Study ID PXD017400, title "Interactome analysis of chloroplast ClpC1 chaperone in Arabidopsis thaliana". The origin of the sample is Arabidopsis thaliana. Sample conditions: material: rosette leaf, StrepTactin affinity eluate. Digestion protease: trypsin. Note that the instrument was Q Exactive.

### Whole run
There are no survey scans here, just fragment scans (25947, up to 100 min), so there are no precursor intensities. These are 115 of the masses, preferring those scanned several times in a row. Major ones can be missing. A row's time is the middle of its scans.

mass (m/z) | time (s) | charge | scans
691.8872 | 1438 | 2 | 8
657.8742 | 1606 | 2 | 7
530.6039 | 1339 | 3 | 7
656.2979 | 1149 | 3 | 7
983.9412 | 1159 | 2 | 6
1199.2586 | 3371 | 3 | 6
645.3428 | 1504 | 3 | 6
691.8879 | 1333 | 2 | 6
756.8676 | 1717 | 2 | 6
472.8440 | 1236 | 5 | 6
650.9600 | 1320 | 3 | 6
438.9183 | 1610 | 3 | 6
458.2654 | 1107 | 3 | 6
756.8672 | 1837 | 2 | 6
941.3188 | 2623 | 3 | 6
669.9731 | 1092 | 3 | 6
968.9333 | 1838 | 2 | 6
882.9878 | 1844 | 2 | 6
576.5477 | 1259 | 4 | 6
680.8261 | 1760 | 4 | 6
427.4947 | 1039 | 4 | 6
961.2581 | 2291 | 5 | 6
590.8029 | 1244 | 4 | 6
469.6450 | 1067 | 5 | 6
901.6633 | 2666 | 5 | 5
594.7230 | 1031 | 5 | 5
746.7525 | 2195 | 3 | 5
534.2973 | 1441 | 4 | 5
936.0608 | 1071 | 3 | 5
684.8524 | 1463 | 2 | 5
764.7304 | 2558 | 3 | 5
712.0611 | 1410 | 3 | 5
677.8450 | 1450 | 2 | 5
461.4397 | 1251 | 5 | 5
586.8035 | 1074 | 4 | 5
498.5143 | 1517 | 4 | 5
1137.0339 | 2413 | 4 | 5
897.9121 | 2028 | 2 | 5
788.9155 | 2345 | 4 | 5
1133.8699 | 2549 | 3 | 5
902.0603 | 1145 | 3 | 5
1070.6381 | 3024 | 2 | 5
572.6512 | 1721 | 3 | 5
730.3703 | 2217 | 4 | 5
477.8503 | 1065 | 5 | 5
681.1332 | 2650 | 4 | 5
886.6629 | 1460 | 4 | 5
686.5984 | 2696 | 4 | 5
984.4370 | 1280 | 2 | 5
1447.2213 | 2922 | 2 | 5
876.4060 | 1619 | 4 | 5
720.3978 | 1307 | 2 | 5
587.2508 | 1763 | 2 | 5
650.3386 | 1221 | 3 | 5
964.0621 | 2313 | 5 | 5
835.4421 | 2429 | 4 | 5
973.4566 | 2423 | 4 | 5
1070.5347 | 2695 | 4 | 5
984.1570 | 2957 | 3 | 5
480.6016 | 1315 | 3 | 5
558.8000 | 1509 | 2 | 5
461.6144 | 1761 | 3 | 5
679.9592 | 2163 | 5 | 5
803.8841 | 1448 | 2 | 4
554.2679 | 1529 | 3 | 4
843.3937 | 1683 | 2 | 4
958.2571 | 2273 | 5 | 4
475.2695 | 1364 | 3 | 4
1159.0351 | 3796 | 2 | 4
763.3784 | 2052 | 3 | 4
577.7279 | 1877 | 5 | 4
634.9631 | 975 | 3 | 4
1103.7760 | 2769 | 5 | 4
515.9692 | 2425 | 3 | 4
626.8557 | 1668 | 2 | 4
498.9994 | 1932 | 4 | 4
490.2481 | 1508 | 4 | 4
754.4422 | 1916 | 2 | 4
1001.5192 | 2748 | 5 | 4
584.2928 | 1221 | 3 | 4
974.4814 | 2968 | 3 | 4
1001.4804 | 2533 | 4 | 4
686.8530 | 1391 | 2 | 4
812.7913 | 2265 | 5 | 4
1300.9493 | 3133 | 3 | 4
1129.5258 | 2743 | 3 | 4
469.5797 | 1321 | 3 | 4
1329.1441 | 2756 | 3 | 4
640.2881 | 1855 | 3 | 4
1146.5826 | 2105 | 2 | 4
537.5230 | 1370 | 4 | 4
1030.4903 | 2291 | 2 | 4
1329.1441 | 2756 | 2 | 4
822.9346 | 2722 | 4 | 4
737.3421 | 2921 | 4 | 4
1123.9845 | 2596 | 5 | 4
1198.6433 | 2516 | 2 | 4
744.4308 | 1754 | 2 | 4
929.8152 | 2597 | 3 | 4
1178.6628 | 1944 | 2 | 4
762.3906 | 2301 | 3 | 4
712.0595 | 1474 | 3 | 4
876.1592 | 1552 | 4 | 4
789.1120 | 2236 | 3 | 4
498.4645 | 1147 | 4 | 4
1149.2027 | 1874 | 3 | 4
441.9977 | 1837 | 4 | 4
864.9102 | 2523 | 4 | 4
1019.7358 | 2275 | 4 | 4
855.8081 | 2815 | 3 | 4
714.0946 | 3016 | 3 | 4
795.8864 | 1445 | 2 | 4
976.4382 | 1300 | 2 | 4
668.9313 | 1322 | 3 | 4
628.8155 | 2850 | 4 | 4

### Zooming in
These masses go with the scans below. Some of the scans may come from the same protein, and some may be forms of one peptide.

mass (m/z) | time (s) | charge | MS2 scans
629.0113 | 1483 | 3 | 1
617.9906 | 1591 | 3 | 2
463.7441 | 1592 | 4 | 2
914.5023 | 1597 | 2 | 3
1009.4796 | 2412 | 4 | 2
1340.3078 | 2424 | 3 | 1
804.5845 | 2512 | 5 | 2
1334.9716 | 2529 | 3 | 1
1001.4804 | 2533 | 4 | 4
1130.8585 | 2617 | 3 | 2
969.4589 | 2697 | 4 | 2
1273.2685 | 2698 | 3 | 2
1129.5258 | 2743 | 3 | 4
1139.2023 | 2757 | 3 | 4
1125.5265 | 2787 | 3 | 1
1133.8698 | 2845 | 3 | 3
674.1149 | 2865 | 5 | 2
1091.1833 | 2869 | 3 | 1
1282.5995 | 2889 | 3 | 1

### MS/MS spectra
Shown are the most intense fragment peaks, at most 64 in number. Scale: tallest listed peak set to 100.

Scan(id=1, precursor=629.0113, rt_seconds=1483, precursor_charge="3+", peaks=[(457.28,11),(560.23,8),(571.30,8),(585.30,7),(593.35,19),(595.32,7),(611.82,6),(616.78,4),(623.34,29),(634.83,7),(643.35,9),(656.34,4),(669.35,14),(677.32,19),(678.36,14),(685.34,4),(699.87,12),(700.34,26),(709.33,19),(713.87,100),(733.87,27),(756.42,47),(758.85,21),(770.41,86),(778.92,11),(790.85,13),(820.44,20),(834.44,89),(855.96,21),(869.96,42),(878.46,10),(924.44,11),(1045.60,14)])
Potential peptides:
1. DREIE[Carbamidomethyl]LRAEVSAIQAK 0.25
2. DRE[Carbamidomethyl]IELRAEVSAIQAK 0.25
3. D[Carbamidomethyl]REIELRAEVSAIQAK 0.15
4. [Carbamidomethyl]-DREIELRAEVSAIQAK 0.05
Too few site-determining ions to place the modification firmly.
From: Chaperone protein ClpC1, chloroplastic (CLPC1, Q9FI56), if the peptide is right
Explained peaks for the first candidate: 713.87 [b_12^2]; 834.44 [b_14^2]; 770.41 [b_13^2]; 869.96 [b_15^2]; 623.34 [precursor-17^3]; 700.34 [b_5]; 593.35 [y_11^2]; 678.36 [b_11^2]; 669.35 [b_11-18^2]; 585.30 [b_9^2]; 634.83 [b_10^2]

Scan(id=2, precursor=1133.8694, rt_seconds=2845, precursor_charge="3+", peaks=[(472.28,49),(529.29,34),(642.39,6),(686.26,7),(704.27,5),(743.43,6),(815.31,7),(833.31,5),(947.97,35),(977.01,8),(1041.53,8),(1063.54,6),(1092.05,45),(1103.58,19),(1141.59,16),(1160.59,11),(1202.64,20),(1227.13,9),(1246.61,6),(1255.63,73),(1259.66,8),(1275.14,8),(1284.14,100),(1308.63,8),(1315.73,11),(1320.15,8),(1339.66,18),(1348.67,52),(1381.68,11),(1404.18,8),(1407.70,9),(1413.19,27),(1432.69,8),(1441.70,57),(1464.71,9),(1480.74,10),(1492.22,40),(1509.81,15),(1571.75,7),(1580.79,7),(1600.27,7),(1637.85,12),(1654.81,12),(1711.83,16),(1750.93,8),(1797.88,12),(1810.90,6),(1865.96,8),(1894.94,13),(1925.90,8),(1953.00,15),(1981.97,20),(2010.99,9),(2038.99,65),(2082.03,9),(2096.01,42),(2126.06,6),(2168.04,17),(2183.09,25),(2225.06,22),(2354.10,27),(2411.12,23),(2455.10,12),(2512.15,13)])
Potential peptides:
1. AESETGEEGPMVTESDIQH[Carbamidomethyl]IVSSWTGIPVEK 0.75
From: Chaperone protein ClpC1, chloroplastic (CLPC1, Q9FI56), if the peptide is right
Explained peaks: 1284.14 [y_23^2]; 1255.63 [y_22^2]; 1441.70 [y_26^2]; 1348.67 [y_24^2]; 472.28 [y_4]; 1092.05 [y_19^2]; 1492.22 [y_27^2]; 1413.19 [y_25^2]; 2183.09 [y_19]; 1202.64 [y_11]; 1103.58 [y_10]; 1339.66 [y_24-18^2]; 1141.59 [y_20^2]; 1509.81 [y_13]; 1953.00 [y_17]; 1637.85 [y_14]; 1315.73 [y_12]; 2082.03 [y_18]; 1404.18 [y_25-18^2]; 1041.53 [y_18^2]; 977.01 [y_17^2]; 1275.14 [y_23-18^2]; 1432.69 [y_26-18^2]; 1865.96 [y_16]; 686.26 [b_7-18]; 815.31 [b_8-18]; 1600.27 [y_29^2]; 642.39 [y_6]; 1246.61 [y_22-18^2]; 743.43 [y_7]; 704.27 [b_7]; 833.31 [b_8]

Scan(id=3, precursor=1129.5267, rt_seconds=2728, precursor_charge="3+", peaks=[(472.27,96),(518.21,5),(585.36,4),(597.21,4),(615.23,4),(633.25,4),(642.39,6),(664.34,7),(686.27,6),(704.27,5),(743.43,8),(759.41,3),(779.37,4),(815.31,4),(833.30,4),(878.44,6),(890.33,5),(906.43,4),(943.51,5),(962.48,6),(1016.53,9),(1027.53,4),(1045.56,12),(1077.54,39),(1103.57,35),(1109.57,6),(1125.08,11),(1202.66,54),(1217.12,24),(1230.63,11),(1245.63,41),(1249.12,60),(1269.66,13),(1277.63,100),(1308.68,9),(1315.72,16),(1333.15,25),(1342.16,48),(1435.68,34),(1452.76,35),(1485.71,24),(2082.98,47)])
Potential peptides:
1. AESETGEEGPM[Oxidation]VTES[Formyl]DIQHIVSSWTGIPVEK 0.65
2. AESETGEEGPM[Oxidation]VT[Formyl]ESDIQHIVSSWTGIPVEK 0.20
Too few site-determining ions to place the modification firmly.
From: Chaperone protein ClpC1, chloroplastic (CLPC1, Q9FI56)
Explained peaks for the first candidate: 1277.63 [y_23^2]; 472.27 [y_4]; 1249.12 [y_22^2]; 1202.66 [y_11]; 1342.16 [y_24^2]; 1245.63 [y_23-64^2]; 1077.54 [y_19^2]; 1452.76 [y_13]; 1103.57 [y_10]; 1333.15 [y_24-18^2]; 1217.12 [y_22-64^2]; 1485.71 [y_27^2]; 1315.72 [y_12]; 1016.53 [y_9]; 743.43 [y_7]; 962.48 [y_17^2]; 686.27 [b_7-18]; 642.39 [y_6]; 704.27 [b_7]; 890.33 [b_9]; 518.21 [b_5]; 585.36 [y_5]; 815.31 [b_8-18]

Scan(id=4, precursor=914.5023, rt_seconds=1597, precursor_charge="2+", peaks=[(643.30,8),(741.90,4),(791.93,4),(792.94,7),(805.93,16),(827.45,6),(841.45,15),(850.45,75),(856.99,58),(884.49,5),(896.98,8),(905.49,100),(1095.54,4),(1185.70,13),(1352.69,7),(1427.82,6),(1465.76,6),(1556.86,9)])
Potential peptides:
1. DREIELRAEVSAIQAK 0.90
From: Chaperone protein ClpC1, chloroplastic (CLPC1, Q9FI56)
Explained peaks: 905.49 [precursor-18^2]; 856.99 [y_15^2]; 805.93 [b_14^2]; 841.45 [b_15^2]; 1185.70 [y_11]; 1556.86 [y_14]; 643.30 [b_5]; 1352.69 [b_12-17]; 1465.76 [b_13-17]; 1427.82 [y_13]; 741.90 [b_13^2]; 1095.54 [b_9-17]

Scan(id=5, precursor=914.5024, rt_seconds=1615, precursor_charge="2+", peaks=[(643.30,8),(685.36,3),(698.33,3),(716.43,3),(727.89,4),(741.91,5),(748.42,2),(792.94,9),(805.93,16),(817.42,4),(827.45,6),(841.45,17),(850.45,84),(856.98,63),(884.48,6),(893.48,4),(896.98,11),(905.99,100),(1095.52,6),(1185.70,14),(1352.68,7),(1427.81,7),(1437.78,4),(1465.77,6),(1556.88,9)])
The same precursor as scan 4 and at about the same time. Shared peaks include that scan's b_5, b_13^2, b_14^2, b_15^2, y_11, y_13, y_14 and y_15^2.
Potential peptides:
1. DREIELRAEVSAIQAK 0.99
From: Chaperone protein ClpC1, chloroplastic (CLPC1, Q9FI56)
Explained peaks: 905.99 [precursor-17^2]; 856.98 [y_15^2]; 841.45 [b_15^2]; 805.93 [b_14^2]; 1185.70 [y_11]; 1556.88 [y_14]; 643.30 [b_5]; 1352.68 [b_12-17]; 1427.81 [y_13]; 1095.52 [b_9-17]; 827.45 [y_8-18]; 1465.77 [b_13-17]; 741.91 [b_13^2]; 685.36 [b_12^2]; 716.43 [y_7]

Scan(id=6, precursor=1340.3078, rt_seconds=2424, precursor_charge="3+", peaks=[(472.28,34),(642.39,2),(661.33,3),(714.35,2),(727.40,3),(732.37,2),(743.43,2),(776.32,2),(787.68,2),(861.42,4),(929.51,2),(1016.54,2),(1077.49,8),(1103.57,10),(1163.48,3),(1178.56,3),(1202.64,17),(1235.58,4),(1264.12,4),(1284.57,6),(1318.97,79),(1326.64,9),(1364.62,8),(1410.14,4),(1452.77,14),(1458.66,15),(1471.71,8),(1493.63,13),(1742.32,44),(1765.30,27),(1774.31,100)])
Potential peptides:
1. GKEMSKAESETGEEGPM[Oxidation]VTESDIQHIVSSWTGIPVEK 0.90
From: Chaperone protein ClpC1, chloroplastic (CLPC1, Q9FI56)
Explained peaks: 1774.31 [b_33^2]; 1318.97 [precursor-64^3]; 472.28 [y_4]; 1765.30 [b_33-18^2]; 1202.64 [y_11]; 1458.66 [b_27^2]; 1452.77 [y_13]; 1493.63 [b_14]; 1103.57 [y_10]; 1077.49 [b_10]; 1471.71 [y_27^2]; 861.42 [b_8]; 1235.58 [y_34^3]; 1163.48 [b_22^2]; 661.33 [b_6]; 1016.54 [y_9]; 642.39 [y_6]; 743.43 [y_7]; 732.37 [b_7]; 929.51 [y_8]; 714.35 [b_7-18]

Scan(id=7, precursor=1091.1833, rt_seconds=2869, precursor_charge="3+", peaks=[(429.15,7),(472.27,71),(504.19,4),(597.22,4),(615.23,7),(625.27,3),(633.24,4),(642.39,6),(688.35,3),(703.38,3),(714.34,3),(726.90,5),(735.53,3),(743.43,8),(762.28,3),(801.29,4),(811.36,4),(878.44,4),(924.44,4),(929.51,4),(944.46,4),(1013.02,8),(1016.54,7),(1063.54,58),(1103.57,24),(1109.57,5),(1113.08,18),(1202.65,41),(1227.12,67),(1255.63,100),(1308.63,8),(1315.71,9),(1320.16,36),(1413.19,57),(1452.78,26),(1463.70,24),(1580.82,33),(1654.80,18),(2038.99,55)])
Against scan 6, this peptide measures about 747.37 Da lighter. Recurring here: that scan's y_4, y_6, y_7, y_8, y_9, y_10, y_11 and y_13.
Potential peptides:
1. ESETGEEGPMVTESDIQHIVSSWTGIPVEK 0.99
From: Chaperone protein ClpC1, chloroplastic (CLPC1, Q9FI56)
Explained peaks: 1255.63 [y_23^2]; 472.27 [y_4]; 1227.12 [y_22^2]; 1063.54 [y_19^2]; 1413.19 [y_26^2]; 1202.65 [y_11]; 1320.16 [y_24^2]; 1452.78 [y_13]; 1103.57 [y_10]; 1463.70 [y_27^2]; 1113.08 [y_20^2]; 1315.71 [y_12]; 1013.02 [y_18^2]; 743.43 [y_7]; 1016.54 [y_9]; 615.23 [b_6-18]; 642.39 [y_6]; 726.90 [y_13^2]; 929.51 [y_8]; 801.29 [b_8-18]; 504.19 [b_5]; 633.24 [b_6]; 762.28 [b_7]

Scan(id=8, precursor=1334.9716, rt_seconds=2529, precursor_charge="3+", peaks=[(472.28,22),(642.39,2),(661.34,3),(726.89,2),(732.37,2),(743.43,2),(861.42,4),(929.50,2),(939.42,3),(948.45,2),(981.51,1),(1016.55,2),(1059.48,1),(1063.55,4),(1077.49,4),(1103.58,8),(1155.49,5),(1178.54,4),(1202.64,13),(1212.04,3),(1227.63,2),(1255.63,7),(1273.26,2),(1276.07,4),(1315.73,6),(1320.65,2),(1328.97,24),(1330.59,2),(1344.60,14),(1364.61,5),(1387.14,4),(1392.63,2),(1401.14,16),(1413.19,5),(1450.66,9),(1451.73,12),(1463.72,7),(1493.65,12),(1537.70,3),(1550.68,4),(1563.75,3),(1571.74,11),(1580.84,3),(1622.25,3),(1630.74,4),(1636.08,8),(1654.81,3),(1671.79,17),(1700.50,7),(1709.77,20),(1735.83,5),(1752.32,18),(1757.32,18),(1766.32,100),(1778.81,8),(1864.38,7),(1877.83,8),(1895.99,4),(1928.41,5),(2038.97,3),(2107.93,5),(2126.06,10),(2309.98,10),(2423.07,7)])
Relative to scan 6, the neutral mass is about 16.01 Da lighter. Shared peaks include scan 6's b_14, y_4, y_6, y_7, y_8, y_9, y_10 and y_11. Shifted by that mass, divided by the ion's charge: that scan's b_22^2 to 1155.49, b_27^2 to 1450.66, b_33^2 to 1766.32, y_27^2 to 1463.72.
Potential peptides:
1. GKEMSKAESETGEEGPMVTESDIQHIVSSWTGIPVEK 0.99
From: Chaperone protein ClpC1, chloroplastic (CLPC1, Q9FI56)
Explained peaks: 1766.32 [b_33^2]; 1328.97 [precursor-18^3]; 472.28 [y_4]; 1709.77 [b_32^2]; 1757.32 [b_33-18^2]; 1671.79 [y_31^2]; 1401.14 [b_26^2]; 1344.60 [b_25^2]; 1202.64 [y_11]; 1493.65 [b_14]; 1571.74 [y_29^2]; 2126.06 [y_19]; 2309.98 [b_22]; 1450.66 [b_27^2]; 1877.83 [b_18]; 1103.58 [y_10]; 1463.72 [y_27^2]; 2423.07 [b_23]; 1864.38 [b_35^2]; 1255.63 [y_23^2]; 1315.73 [y_12]; 1413.19 [y_26^2]; 1364.61 [b_13]; 1735.83 [y_32^2]; 2107.93 [b_20]; 1155.49 [b_22^2]; 1630.74 [b_30^2]; 1550.68 [b_15]; 1178.54 [b_11]; 1077.49 [b_10]; 1276.07 [b_24^2]; 1063.55 [y_19^2]; 1895.99 [y_17]; 861.42 [b_8]; 1622.25 [b_30-17^2]; 1537.70 [b_29^2]; 1580.84 [y_14]; 661.34 [b_6]; 1212.04 [b_23^2]; 939.42 [b_18^2]; 642.39 [y_6]; 1016.55 [y_9]; 732.37 [b_7]; 743.43 [y_7]; 1273.26 [y_35^3]; 1392.63 [b_26-17^2]; 929.50 [y_8]; 948.45 [b_9]; 726.89 [y_13^2]; 1059.48 [b_10-18]

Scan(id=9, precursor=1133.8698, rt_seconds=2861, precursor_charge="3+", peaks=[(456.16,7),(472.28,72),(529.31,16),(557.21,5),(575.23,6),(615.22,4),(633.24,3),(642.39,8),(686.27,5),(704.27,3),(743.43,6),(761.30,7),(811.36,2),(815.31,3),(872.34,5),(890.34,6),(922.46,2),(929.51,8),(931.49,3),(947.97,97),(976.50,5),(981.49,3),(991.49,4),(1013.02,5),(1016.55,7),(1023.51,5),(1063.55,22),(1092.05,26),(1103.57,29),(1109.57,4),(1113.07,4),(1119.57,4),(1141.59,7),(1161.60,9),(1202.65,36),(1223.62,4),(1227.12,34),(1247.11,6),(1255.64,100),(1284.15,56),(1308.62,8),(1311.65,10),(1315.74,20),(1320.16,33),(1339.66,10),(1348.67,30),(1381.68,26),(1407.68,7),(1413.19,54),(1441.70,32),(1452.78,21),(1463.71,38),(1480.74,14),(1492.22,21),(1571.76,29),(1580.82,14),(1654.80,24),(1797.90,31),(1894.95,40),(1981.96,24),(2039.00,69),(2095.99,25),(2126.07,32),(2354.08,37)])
Potential peptides:
1. AESETGEEGPM[Carbamidomethyl]VTESDIQHIVSSWTGIPVEK 0.40
2. AESETGEE[Carbamidomethyl]GPMVTESDIQHIVSSWTGIPVEK 0.15
3. AE[Carbamidomethyl]SETGEEGPMVTESDIQHIVSSWTGIPVEK 0.10
Too few site-determining ions to place the modification firmly.
From: Chaperone protein ClpC1, chloroplastic (CLPC1, Q9FI56), if the peptide is right
Explained peaks for the first candidate: 1255.64 [y_22^2]; 472.28 [y_4]; 1284.15 [y_23^2]; 1413.19 [y_25^2]; 1202.65 [y_11]; 1441.70 [y_26^2]; 2126.07 [y_19]; 1348.67 [y_24^2]; 1103.57 [y_10]; 1063.55 [y_19^2]; 1492.22 [y_27^2]; 1452.78 [y_13]; 1315.74 [y_12]; 1580.82 [y_14]; 1339.66 [y_24-18^2]; 642.39 [y_6]; 929.51 [y_8]; 1016.55 [y_9]; 890.34 [b_9]; 743.43 [y_7]; 575.23 [b_6]; 1247.11 [y_22-17^2]; 1013.02 [y_18^2]; 557.21 [b_6-18]; 686.27 [b_7-18]; 872.34 [b_9-18]; 1113.07 [y_20^2]; 815.31 [b_8-18]; 704.27 [b_7]

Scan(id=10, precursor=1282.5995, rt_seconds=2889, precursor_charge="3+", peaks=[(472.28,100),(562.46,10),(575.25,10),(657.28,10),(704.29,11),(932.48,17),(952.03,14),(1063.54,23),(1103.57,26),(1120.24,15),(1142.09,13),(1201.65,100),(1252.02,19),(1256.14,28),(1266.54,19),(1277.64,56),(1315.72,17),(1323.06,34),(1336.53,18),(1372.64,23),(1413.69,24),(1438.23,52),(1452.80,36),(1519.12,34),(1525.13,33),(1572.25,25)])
Potential peptides:
1. [Formyl]-EMSKAESETGEEGPMVTESDIQHIVSSWTGIPVEK 0.25
2. EMS[Formyl]KAESETGEEGPMVTESDIQHIVSSWTGIPVEK 0.10
Too few site-determining ions to place the modification firmly.
From: Chaperone protein ClpC1, chloroplastic (CLPC1, Q9FI56), if the peptide is right
Explained peaks for the first candidate: 472.28 [y_4]; 1452.80 [y_13]; 1103.57 [y_10]; 1063.54 [y_19^2]; 1336.53 [b_12]; 1315.72 [y_12]; 704.29 [b_6]; 575.25 [b_5]

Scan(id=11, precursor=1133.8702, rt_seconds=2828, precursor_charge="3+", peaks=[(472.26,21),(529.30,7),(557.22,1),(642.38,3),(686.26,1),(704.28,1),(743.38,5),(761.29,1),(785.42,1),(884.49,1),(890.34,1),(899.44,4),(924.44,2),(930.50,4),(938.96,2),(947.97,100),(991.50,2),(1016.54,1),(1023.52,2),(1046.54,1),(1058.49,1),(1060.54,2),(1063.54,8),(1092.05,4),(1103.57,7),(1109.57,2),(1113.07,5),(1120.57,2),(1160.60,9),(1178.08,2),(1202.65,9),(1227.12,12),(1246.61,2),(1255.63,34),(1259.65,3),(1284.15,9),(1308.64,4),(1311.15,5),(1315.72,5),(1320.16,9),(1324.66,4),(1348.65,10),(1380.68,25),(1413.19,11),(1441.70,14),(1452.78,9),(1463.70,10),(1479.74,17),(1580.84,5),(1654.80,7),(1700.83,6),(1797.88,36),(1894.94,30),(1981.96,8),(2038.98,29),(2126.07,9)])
Potential peptides:
1. AESETGEE[Carbamidomethyl]GPMVTESDIQHIVSSWTGIPVEK 0.10
2. [Carbamidomethyl]-AESETGEEGPMVTESDIQHIVSSWTGIPVEK 0.10
3. AESE[Carbamidomethyl]TGEEGPMVTESDIQHIVSSWTGIPVEK 0.05
4. AE[Carbamidomethyl]SETGEEGPMVTESDIQHIVSSWTGIPVEK 0.05
Too few site-determining ions to place the modification firmly.
From: Chaperone protein ClpC1, chloroplastic (CLPC1, Q9FI56), if the peptide is right
Explained peaks for the first candidate: 1255.63 [y_23^2]; 1441.70 [y_26^2]; 1227.12 [y_22^2]; 1413.19 [y_25^2]; 1348.65 [y_24^2]; 2126.07 [y_19]; 1202.65 [y_11]; 1452.78 [y_13]; 1063.54 [y_19^2]; 1103.57 [y_10]; 1113.07 [y_20^2]; 1315.72 [y_12]; 1580.84 [y_14]; 642.38 [y_6]; 557.22 [b_6-18]; 1016.54 [y_9]; 890.34 [b_8]; 686.26 [b_7-18]; 704.28 [b_7]

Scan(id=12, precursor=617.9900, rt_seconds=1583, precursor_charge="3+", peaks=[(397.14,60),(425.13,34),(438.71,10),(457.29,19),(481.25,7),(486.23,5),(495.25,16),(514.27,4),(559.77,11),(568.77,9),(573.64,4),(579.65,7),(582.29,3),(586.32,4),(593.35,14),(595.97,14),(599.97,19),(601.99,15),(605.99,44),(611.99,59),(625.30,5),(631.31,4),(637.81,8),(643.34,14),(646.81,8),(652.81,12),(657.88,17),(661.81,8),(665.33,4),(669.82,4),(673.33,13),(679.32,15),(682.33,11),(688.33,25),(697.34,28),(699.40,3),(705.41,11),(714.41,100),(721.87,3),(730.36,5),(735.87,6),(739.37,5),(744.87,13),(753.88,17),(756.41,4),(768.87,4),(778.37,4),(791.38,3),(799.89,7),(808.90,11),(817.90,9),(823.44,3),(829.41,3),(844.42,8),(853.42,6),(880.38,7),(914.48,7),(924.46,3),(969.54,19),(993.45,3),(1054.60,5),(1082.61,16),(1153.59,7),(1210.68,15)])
Relative to scan 5, this peptide measures about 23.96 Da heavier. Shifted by that mass, divided by the ion's charge: scan 5's b_12^2 to 697.34, b_13^2 to 753.88, b_14^2 to 817.90, b_15^2 to 853.42.
Potential peptides:
1. DREIELRAEVSAIQAK with an aluminium ion in place of three protons (+23.958 Da) (unlocalised) 0.90
From: Chaperone protein ClpC1, chloroplastic (CLPC1, Q9FI56)
Explained peaks: 714.41 [y_13^2]; 397.14 [a_3]; 611.99 [precursor-18^3]; 425.13 [b_3]; 697.34 [b_12^2]; 688.33 [b_12-18^2]; 657.88 [y_12^2]; 753.88 [b_13^2]; 495.25 [b_8-18^2]; 593.35 [y_11^2]; 744.87 [b_13-18^2]; 652.81 [b_11-18^2]; 705.41 [y_13-18^2]; 808.90 [b_14-18^2]; 559.77 [b_9-18^2]; 817.90 [b_14^2]; 568.77 [b_9^2]; 661.81 [b_11^2]; 844.42 [b_15-18^2]; 853.42 [b_15^2]; 1054.60 [y_10-18]; 699.40 [y_7-17]

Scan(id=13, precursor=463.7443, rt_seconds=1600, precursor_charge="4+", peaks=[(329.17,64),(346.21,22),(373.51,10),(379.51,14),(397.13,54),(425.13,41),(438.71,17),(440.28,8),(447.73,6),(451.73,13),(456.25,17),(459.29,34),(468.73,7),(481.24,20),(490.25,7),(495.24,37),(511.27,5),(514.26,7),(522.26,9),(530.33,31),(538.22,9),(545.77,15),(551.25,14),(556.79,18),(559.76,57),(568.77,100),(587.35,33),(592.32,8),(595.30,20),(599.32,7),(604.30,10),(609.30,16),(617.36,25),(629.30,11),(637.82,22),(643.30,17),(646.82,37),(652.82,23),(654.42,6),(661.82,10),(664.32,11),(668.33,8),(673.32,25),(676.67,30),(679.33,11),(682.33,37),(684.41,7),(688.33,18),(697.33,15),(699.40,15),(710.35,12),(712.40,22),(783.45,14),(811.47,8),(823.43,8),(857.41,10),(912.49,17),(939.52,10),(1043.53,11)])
The same neutral mass as scan 12, at another charge and at about the same time. Recurring here: scan 12's b_3, b_9^2, b_11^2 and b_12^2.
Potential peptides:
1. DREIELRAEVSAIQAK and an aluminium ion in place of three protons (+23.958 Da), position not fixed by the fragments 0.90
From: Chaperone protein ClpC1, chloroplastic (CLPC1, Q9FI56)
Explained peaks: 568.77 [b_9^2]; 559.76 [b_9-18^2]; 425.13 [b_3]; 495.24 [b_8-18^2]; 459.29 [y_4]; 530.33 [y_5]; 617.36 [y_6]; 652.82 [b_11-18^2]; 346.21 [y_3]; 688.33 [b_12-18^2]; 609.30 [b_10-18^2]; 697.33 [b_12^2]; 699.40 [y_7-17]; 379.51 [b_9^3]; 661.82 [b_11^2]; 538.22 [b_4]; 468.73 [b_7^2]

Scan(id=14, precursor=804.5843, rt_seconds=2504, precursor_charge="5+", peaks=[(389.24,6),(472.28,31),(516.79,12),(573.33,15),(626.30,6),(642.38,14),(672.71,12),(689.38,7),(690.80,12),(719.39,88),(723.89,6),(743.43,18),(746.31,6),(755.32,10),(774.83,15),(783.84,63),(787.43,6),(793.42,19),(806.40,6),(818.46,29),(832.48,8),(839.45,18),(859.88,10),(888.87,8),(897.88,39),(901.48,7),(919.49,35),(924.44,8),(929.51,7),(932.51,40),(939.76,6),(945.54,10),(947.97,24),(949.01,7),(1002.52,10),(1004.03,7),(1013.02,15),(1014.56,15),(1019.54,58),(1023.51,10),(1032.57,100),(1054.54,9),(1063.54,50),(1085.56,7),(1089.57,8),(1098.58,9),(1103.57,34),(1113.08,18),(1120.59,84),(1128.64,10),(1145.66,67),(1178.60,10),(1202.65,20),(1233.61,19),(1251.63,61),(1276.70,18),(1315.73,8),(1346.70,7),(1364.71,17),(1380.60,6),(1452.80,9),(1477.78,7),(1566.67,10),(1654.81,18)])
Same neutral mass as scan 6, at another charge. A modification may sit on another residue here, which would move the fragments between the two sites. The peaks in common include that scan's y_4, y_6, y_7, y_8, y_10, y_11 and y_13.
Potential peptides:
1. GKEM[Oxidation]SKAESETGEEGPMVTESDIQHIVSSWTGIPVEK 0.90
From: Chaperone protein ClpC1, chloroplastic (CLPC1, Q9FI56)
Explained peaks: 783.84 [b_15^2]; 1063.54 [y_19^2]; 897.88 [b_17^2]; 1103.57 [y_10]; 472.28 [y_4]; 1202.65 [y_11]; 743.43 [y_7]; 1113.08 [y_20^2]; 1013.02 [y_18^2]; 774.83 [b_15-18^2]; 642.38 [y_6]; 690.80 [b_13^2]; 755.32 [b_14^2]; 1178.60 [y_21^2]; 1566.67 [b_15]; 1452.80 [y_13]; 1054.54 [y_19-18^2]; 1315.73 [y_12]; 888.87 [b_17-18^2]; 1085.56 [y_10-18]; 929.51 [y_8]; 746.31 [b_14-18^2]; 1380.60 [b_13]; 939.76 [b_26^3]
Looks chimeric with: TVDFKNTLLIM[Oxidation]TSNVGSSVIEK (3+, m/z 804.76): 389.24 [y_3]; 719.39 [y_7]; 818.46 [y_8]; 919.49 [b_8]; 932.51 [y_9]; 1019.54 [y_10]; 1032.57 [b_9]; 1120.59 [y_11]; 1145.66 [b_10]

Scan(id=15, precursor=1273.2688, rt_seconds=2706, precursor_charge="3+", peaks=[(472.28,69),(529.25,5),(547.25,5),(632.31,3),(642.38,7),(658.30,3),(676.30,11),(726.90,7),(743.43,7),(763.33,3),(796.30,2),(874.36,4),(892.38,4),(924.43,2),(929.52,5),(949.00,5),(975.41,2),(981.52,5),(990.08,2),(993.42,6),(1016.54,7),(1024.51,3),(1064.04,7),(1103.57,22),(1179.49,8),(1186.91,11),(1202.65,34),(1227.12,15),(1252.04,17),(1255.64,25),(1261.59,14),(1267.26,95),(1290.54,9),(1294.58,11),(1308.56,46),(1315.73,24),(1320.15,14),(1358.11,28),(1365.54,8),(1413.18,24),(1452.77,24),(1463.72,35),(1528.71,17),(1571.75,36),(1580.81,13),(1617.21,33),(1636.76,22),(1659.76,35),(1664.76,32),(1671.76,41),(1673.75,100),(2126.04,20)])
Against scan 8, the neutral mass is about 185.11 Da lighter. The peaks in common include that scan's y_12, y_13^2, y_19, y_23^2, y_26^2, y_27^2, y_29^2 and y_31^2. Shifted by that mass: scan 8's b_7 to 547.25 (b_5 here), b_8 to 676.30 (b_6 here), b_9 to 763.33 (b_7 here), b_10 to 892.38 (b_8 here), b_11 to 993.42 (b_9 here).
Potential peptides:
1. EMSKAESETGEEGPMVTESDIQHIVSSWTGIPVEK 0.99
From: Chaperone protein ClpC1, chloroplastic (CLPC1, Q9FI56)
Explained peaks: 1673.75 [b_31^2]; 1267.26 [precursor-18^3]; 472.28 [y_4]; 1308.56 [b_24^2]; 1671.76 [y_31^2]; 1571.75 [y_29^2]; 1463.72 [y_27^2]; 1202.65 [y_11]; 1617.21 [b_30^2]; 1664.76 [b_31-18^2]; 1358.11 [b_25^2]; 1255.64 [y_23^2]; 1452.77 [y_13]; 1315.73 [y_12]; 1413.18 [y_26^2]; 1103.57 [y_10]; 2126.04 [y_19]; 1252.04 [b_23^2]; 1227.12 [y_22^2]; 1320.15 [y_24^2]; 676.30 [b_6]; 1290.54 [b_12-18]; 1365.54 [b_13]; 1179.49 [b_11]; 642.38 [y_6]; 726.90 [y_13^2]; 1016.54 [y_9]; 743.43 [y_7]; 993.42 [b_9]; 929.52 [y_8]; 529.25 [b_5-18]; 547.25 [b_5]; 892.38 [b_8]; 874.36 [b_8-18]; 763.33 [b_7]; 658.30 [b_6-18]; 975.41 [b_9-18]

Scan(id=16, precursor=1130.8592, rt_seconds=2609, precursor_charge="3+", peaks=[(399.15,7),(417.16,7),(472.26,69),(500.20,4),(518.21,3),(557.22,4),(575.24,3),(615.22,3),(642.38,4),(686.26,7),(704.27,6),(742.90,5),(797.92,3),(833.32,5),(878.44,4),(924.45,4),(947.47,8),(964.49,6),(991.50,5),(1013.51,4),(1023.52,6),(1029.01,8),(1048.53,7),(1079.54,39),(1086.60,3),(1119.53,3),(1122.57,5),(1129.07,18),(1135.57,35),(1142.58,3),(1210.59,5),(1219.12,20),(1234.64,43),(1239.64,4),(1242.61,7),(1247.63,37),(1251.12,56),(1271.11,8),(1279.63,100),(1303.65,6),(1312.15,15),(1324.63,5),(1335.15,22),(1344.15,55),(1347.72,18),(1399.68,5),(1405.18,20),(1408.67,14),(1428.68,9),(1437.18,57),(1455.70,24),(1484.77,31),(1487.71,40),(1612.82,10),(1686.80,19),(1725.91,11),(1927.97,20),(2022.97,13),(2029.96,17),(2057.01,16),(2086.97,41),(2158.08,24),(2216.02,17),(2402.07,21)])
Relative to scan 7, this peptide measures about 119.03 Da heavier. The peaks in common include scan 7's y_6. Shifted by that mass: that scan's y_8 to 1048.53 (y_9 here), y_9 to 1135.57 (y_10 here).
Potential peptides:
1. AESETGEEGPM[Oxidation]VTESDIQHIVSSW[Dioxidation]TGIPVEK 0.85
From: Chaperone protein ClpC1, chloroplastic (CLPC1, Q9FI56)
Explained peaks: 1279.63 [y_23^2]; 1437.18 [y_26^2]; 1251.12 [y_22^2]; 1344.15 [y_24^2]; 1234.64 [y_11]; 1487.71 [y_27^2]; 1079.54 [y_19^2]; 1247.63 [y_23-64^2]; 1135.57 [y_10]; 1484.77 [y_13]; 2158.08 [y_19]; 1455.70 [y_27-64^2]; 1335.15 [y_24-18^2]; 1219.12 [y_22-64^2]; 1405.18 [y_26-64^2]; 1927.97 [y_17]; 1347.72 [y_12]; 1129.07 [y_20^2]; 2057.01 [y_18]; 1312.15 [y_24-64^2]; 1408.67 [y_25^2]; 1725.91 [y_15]; 1612.82 [y_14]; 1428.68 [y_26-17^2]; 1029.01 [y_18^2]; 1271.11 [y_23-17^2]; 686.26 [b_7-18]; 399.15 [b_4-18]; 1242.61 [y_22-17^2]; 417.16 [b_4]; 1048.53 [y_9]; 964.49 [y_17^2]; 704.27 [b_7]; 742.90 [y_13^2]; 833.32 [b_8]; 1399.68 [y_25-18^2]; 500.20 [b_5-18]; 642.38 [y_6]; 557.22 [b_6-18]; 518.21 [b_5]; 797.92 [y_14-18^2]; 575.24 [b_6]

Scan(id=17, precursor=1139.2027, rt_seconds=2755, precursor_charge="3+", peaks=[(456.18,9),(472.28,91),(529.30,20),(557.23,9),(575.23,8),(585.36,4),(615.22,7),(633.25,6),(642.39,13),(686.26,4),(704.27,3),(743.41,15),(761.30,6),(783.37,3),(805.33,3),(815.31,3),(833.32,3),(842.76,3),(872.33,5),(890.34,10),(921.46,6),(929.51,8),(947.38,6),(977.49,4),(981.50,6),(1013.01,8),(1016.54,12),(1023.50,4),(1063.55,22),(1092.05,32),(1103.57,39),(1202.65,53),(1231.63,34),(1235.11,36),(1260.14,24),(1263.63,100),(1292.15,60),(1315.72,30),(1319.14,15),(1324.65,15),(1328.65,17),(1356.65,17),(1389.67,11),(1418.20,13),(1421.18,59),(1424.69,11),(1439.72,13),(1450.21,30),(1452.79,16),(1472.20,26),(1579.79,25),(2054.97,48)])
Potential peptides:
1. [Carbamidomethyl]-AESETGEEGPM[Oxidation]VTESDIQHIVSSWTGIPVEK 0.20
2. AESETGEEGPM[Oxidation]VTE[Carbamidomethyl]SDIQHIVSSWTGIPVEK 0.15
3. AESETGEEGPM[Oxidation]VTESD[Carbamidomethyl]IQHIVSSWTGIPVEK 0.10
4. AESE[Carbamidomethyl]TGEEGPM[Oxidation]VTESDIQHIVSSWTGIPVEK 0.10
Too few site-determining ions to place the modification firmly.
From: Chaperone protein ClpC1, chloroplastic (CLPC1, Q9FI56), if the peptide is right
Explained peaks for the first candidate: 1263.63 [y_23^2]; 472.28 [y_4]; 1421.18 [y_26^2]; 1202.65 [y_11]; 1103.57 [y_10]; 1235.11 [y_22^2]; 1231.63 [y_23-64^2]; 1315.72 [y_12]; 1063.55 [y_19^2]; 1452.79 [y_13]; 1319.14 [y_24-18^2]; 642.39 [y_6]; 1016.54 [y_9]; 890.34 [b_8]; 456.18 [b_4-18]; 557.23 [b_5-18]; 1013.01 [y_18^2]; 929.51 [y_8]; 575.23 [b_5]; 761.30 [b_7]; 947.38 [b_9]; 872.33 [b_8-18]; 585.36 [y_5]

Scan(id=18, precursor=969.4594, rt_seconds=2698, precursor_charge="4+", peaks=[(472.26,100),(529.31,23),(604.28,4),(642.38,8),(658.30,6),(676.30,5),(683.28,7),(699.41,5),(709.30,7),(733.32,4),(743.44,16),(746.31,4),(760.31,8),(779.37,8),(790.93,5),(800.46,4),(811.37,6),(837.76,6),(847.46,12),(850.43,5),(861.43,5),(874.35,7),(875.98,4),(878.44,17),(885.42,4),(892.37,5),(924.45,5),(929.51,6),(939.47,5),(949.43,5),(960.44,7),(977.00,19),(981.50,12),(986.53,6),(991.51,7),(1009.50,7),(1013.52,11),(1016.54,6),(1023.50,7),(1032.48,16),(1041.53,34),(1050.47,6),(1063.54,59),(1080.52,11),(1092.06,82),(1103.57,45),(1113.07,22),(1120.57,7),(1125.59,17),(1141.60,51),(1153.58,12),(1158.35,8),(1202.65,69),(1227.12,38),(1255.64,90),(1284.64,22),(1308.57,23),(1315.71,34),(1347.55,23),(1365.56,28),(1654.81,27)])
Potential peptides:
1. EMSKAESETGEEGPMVTESD[Carbamidomethyl]IQHIVSSWTGIPVEK 0.15
2. EMSKAESETGEEGPMVTESDIQH[Carbamidomethyl]IVSSWTGIPVEK 0.15
Too few site-determining ions to place the modification firmly.
From: Chaperone protein ClpC1, chloroplastic (CLPC1, Q9FI56), if the peptide is right
Explained peaks for the first candidate: 1255.64 [y_22^2]; 1092.06 [y_19^2]; 1202.65 [y_11]; 1141.60 [y_20^2]; 1103.57 [y_10]; 1041.53 [y_18^2]; 1315.71 [y_12]; 1365.56 [b_13]; 1347.55 [b_13-18]; 977.00 [y_17^2]; 743.44 [y_7]; 847.46 [y_15^2]; 642.38 [y_6]; 874.35 [b_8-18]; 683.28 [b_13^2]; 929.51 [y_8]; 1016.54 [y_9]; 658.30 [b_6-18]; 892.37 [b_8]; 676.30 [b_6]; 790.93 [y_14^2]; 746.31 [b_7-17]

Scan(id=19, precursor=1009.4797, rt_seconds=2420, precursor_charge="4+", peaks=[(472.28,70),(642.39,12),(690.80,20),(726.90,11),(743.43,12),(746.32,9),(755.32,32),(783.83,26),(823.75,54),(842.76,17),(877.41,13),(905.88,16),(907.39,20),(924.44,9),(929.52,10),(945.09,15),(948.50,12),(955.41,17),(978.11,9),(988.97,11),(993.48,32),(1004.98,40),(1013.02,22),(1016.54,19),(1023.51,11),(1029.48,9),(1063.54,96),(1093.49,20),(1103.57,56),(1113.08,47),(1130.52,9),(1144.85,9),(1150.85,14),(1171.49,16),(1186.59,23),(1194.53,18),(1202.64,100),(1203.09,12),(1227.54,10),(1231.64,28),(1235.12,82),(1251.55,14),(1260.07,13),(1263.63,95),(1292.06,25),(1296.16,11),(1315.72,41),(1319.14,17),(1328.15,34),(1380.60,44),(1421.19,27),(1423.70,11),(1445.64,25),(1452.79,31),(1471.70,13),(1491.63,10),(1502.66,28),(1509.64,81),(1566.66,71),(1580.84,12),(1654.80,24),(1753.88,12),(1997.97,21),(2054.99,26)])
Compared with scan 6, this peptide measures about 15.99 Da heavier. Recurring here: scan 6's y_6, y_7, y_8, y_9, y_10, y_11, y_13 and y_27^2. Shifted by that mass, divided by the ion's charge: scan 6's b_8 to 877.41, b_10 to 1093.49, b_14 to 1509.64, b_22^2 to 1171.49.
Potential peptides:
1. GKEM[Oxidation]SKAESETGEEGPM[Oxidation]VTESDIQHIVSSWTGIPVEK 0.99
From: Chaperone protein ClpC1, chloroplastic (CLPC1, Q9FI56)
Explained peaks: 1202.64 [y_11]; 1063.54 [y_19^2]; 1263.63 [y_23^2]; 1235.12 [y_22^2]; 1509.64 [b_14]; 1566.66 [b_15]; 472.28 [y_4]; 1103.57 [y_10]; 823.75 [y_22^3]; 1113.08 [y_20^2]; 1380.60 [b_13]; 1315.72 [y_12]; 1004.98 [precursor-18^4]; 1328.15 [y_24^2]; 993.48 [precursor-64^4]; 755.32 [b_14^2]; 1452.79 [y_13]; 1502.66 [b_15-64]; 1231.64 [y_23-64^2]; 1421.19 [y_26^2]; 783.83 [b_15^2]; 1445.64 [b_14-64]; 1292.06 [b_24^2]; 1186.59 [y_21^2]; 1013.02 [y_18^2]; 907.39 [b_25^3]; 690.80 [b_13^2]; 1093.49 [b_10]; 1016.54 [y_9]; 1194.53 [b_11]; 1319.14 [y_24-18^2]; 842.76 [y_23^3]; 955.41 [b_18^2]; 1171.49 [b_22^2]; 905.88 [b_17^2]; 945.09 [b_26^3]; 1251.55 [b_12]; 1150.85 [b_32^3]; 1471.70 [y_27^2]; 877.41 [b_8]; 743.43 [y_7]; 1580.84 [y_14]; 948.50 [y_17^2]; 642.39 [y_6]; 726.90 [y_13^2]; 1296.16 [y_24-64^2]; 929.52 [y_8]; 1491.63 [b_14-18]; 1029.48 [b_10-64]; 746.32 [b_14-18^2]; 978.11 [b_27^3]

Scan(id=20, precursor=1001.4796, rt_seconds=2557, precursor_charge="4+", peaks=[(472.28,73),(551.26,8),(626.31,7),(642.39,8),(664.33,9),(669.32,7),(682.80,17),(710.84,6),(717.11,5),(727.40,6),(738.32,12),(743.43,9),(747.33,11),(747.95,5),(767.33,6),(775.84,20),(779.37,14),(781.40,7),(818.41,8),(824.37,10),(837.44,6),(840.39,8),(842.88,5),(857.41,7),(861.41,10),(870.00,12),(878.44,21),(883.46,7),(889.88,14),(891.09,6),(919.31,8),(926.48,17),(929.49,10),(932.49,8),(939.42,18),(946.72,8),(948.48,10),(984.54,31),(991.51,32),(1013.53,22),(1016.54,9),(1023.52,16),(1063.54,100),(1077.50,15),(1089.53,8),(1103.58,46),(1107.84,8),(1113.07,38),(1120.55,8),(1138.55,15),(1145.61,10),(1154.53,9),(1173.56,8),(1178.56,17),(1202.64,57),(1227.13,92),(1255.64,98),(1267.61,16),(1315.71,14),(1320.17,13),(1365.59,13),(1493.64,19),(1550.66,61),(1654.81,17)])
Same neutral mass as scan 8, in a different charge state and at about the same time. Recurring here: that scan's y_7, y_8, y_9, y_10, y_11, y_12, y_19^2 and y_23^2.
Potential peptides:
1. GKEMSKAESETGEEGPMVTESDIQHIVSSWTGIPVEK 0.90
From: Chaperone protein ClpC1, chloroplastic (CLPC1, Q9FI56)
Explained peaks: 1063.54 [y_19^2]; 1255.64 [y_23^2]; 1227.13 [y_22^2]; 472.28 [y_4]; 1550.66 [b_15]; 1202.64 [y_11]; 1103.58 [y_10]; 1113.07 [y_20^2]; 775.84 [b_15^2]; 1493.64 [b_14]; 939.42 [b_18^2]; 682.80 [b_13^2]; 1077.50 [b_10]; 1315.71 [y_12]; 889.88 [b_17^2]; 1320.17 [y_24^2]; 738.32 [b_14-18^2]; 747.33 [b_14^2]; 948.48 [y_17^2]; 929.49 [y_8]; 861.41 [b_8]; 824.37 [b_16^2]; 743.43 [y_7]; 1016.54 [y_9]; 642.39 [y_6]; 818.41 [y_22^3]; 837.44 [y_23^3]; 767.33 [b_15-17^2]

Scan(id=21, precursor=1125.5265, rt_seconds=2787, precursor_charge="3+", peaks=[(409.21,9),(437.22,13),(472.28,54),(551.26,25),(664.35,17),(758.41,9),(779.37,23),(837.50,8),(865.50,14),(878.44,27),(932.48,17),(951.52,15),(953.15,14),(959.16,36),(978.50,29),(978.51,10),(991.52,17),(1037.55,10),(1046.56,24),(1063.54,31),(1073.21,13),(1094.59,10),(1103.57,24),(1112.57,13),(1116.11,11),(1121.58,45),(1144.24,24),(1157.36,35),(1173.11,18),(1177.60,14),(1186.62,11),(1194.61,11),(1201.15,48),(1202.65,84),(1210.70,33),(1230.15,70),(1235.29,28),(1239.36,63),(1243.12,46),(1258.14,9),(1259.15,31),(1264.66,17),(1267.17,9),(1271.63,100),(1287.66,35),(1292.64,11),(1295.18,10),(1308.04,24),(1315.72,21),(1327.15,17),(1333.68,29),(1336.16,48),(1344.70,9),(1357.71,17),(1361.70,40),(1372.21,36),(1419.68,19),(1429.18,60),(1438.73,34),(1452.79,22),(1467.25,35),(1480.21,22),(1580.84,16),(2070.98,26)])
Potential peptides:
1. AESETGEEGPM[Dioxidation]VTESDIQHIVSSWTGIPVEK 0.40
From: Chaperone protein ClpC1, chloroplastic (CLPC1, Q9FI56), if the peptide is right
Explained peaks: 1271.63 [y_23^2]; 1202.65 [y_11]; 1429.18 [y_26^2]; 472.28 [y_4]; 1336.16 [y_24^2]; 1243.12 [y_22^2]; 1063.54 [y_19^2]; 1308.04 [b_24-17^2]; 1103.57 [y_10]; 1452.79 [y_13]; 1315.72 [y_12]; 1327.15 [y_24-18^2]; 1580.84 [y_14]; 1194.61 [y_21^2]

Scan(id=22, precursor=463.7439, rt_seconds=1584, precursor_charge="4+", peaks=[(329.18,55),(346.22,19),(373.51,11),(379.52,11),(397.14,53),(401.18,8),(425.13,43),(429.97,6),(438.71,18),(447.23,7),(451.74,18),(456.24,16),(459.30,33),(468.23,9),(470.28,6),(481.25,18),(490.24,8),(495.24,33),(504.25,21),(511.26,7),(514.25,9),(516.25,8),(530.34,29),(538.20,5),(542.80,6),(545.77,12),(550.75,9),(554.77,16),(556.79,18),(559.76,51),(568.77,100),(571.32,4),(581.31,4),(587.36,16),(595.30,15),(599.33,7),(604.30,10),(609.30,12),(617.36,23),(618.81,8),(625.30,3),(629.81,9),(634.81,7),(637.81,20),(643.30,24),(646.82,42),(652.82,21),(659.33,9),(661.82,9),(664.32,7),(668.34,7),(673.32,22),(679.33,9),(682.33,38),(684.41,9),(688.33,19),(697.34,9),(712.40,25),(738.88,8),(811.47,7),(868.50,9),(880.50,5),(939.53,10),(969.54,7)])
Potential peptides:
1. DREIELRAEVSAIQAK with an aluminium ion in place of three protons (+23.958 Da) (unlocalised) 0.40
From: Chaperone protein ClpC1, chloroplastic (CLPC1, Q9FI56), if the peptide is right
Explained peaks: 568.77 [b_9^2]; 329.18 [y_3-17]; 559.76 [b_9-18^2]; 459.30 [y_4]; 530.34 [y_5]; 643.30 [b_5]; 617.36 [y_6]; 652.82 [b_11-18^2]; 346.22 [y_3]; 688.33 [b_12-18^2]; 609.30 [b_10-18^2]; 379.52 [b_9^3]; 661.82 [b_11^2]; 514.25 [b_4]; 697.34 [b_12^2]; 401.18 [b_3]; 625.30 [b_5-18]

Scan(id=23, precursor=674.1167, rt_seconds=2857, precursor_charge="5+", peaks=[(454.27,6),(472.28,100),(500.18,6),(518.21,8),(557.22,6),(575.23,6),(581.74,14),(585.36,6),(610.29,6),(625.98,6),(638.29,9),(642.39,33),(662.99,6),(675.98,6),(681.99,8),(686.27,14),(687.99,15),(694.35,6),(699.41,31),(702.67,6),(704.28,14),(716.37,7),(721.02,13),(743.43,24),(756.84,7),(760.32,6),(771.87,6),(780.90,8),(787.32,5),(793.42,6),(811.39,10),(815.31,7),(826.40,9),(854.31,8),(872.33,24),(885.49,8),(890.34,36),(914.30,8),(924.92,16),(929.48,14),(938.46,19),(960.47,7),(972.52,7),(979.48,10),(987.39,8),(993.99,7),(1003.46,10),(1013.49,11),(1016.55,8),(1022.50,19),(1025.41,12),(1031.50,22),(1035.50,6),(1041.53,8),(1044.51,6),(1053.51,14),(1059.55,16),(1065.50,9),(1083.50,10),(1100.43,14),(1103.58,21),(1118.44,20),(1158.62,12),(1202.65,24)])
Potential peptides:
1. AESETGEEGPMVTESDIQHIVSSWTGIPVEK with an aluminium ion in place of three protons (+23.958 Da); the site is not settled 0.40
From: Chaperone protein ClpC1, chloroplastic (CLPC1, Q9FI56), if the peptide is right
Explained peaks: 472.28 [y_4]; 890.34 [b_9]; 642.39 [y_6]; 1202.65 [y_11]; 743.43 [y_7]; 872.33 [b_9-18]; 1103.58 [y_10]; 1118.44 [b_11]; 686.27 [b_7-18]; 704.28 [b_7]; 1100.43 [b_11-18]; 826.40 [y_22^3]; 987.39 [b_10]; 1016.55 [y_9]; 815.31 [b_8-18]; 557.22 [b_6-18]; 454.27 [y_4-18]; 575.23 [b_6]; 585.36 [y_5]

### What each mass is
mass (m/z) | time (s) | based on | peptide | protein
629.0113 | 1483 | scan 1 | DREIE[Carbamidomethyl]LRAEVSAIQAK (only a guess) | CLPC1, if the peptide is right
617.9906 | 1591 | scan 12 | DREIELRAEVSAIQAK, carrying an aluminium ion in place of three protons (+23.958 Da) at an undetermined site | CLPC1
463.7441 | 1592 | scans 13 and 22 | DREIELRAEVSAIQAK plus an aluminium ion in place of three protons (+23.958 Da), site not determined | CLPC1
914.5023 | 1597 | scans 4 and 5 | DREIELRAEVSAIQAK | CLPC1
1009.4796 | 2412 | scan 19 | GKEM[Oxidation]SKAESETGEEGPM[Oxidation]VTESDIQHIVSSWTGIPVEK | CLPC1
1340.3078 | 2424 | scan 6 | GKEMSKAESETGEEGPM[Oxidation]VTESDIQHIVSSWTGIPVEK | CLPC1
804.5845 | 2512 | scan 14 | GKEM[Oxidation]SKAESETGEEGPMVTESDIQHIVSSWTGIPVEK | CLPC1
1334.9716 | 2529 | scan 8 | GKEMSKAESETGEEGPMVTESDIQHIVSSWTGIPVEK | CLPC1
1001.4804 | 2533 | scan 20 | GKEMSKAESETGEEGPMVTESDIQHIVSSWTGIPVEK | CLPC1
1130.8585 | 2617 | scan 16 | AESETGEEGPM[Oxidation]VTESDIQHIVSSW[Dioxidation]TGIPVEK | CLPC1
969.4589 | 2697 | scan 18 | EMSKAESETGEEGPMVTESD[Carbamidomethyl]IQHIVSSWTGIPVEK (only a guess) | CLPC1, if the peptide is right
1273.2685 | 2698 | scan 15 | EMSKAESETGEEGPMVTESDIQHIVSSWTGIPVEK | CLPC1
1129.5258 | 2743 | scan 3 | AESETGEEGPM[Oxidation]VTES[Formyl]DIQHIVSSWTGIPVEK (site uncertain) | CLPC1
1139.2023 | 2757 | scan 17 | [Carbamidomethyl]-AESETGEEGPM[Oxidation]VTESDIQHIVSSWTGIPVEK (only a guess) | CLPC1, if the peptide is right
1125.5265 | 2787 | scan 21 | AESETGEEGPM[Dioxidation]VTESDIQHIVSSWTGIPVEK (only a guess) | CLPC1, if the peptide is right
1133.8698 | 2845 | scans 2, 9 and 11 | AESETGEEGPMVTESDIQH[Carbamidomethyl]IVSSWTGIPVEK (uncertain) | CLPC1, if the peptide is right
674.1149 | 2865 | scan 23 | AESETGEEGPMVTESDIQHIVSSWTGIPVEK plus an aluminium ion in place of three protons (+23.958 Da), site not determined (only a guess) | CLPC1, if the peptide is right
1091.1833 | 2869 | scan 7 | ESETGEEGPMVTESDIQHIVSSWTGIPVEK | CLPC1
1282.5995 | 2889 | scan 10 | [Formyl]-EMSKAESETGEEGPMVTESDIQHIVSSWTGIPVEK (only a guess) | CLPC1, if the peptide is right

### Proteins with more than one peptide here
- Scans 3, 4, 5, 6, 7, 8, 12, 13, 14, 15, 16, 19 and 20: 5 peptides of Chaperone protein ClpC1, chloroplastic (CLPC1, Q9FI56). These scans cover residues 538-590 of its 929 residues. Scans 1, 2, 9, 10, 11, 17, 18, 21, 22 and 23 may belong here too.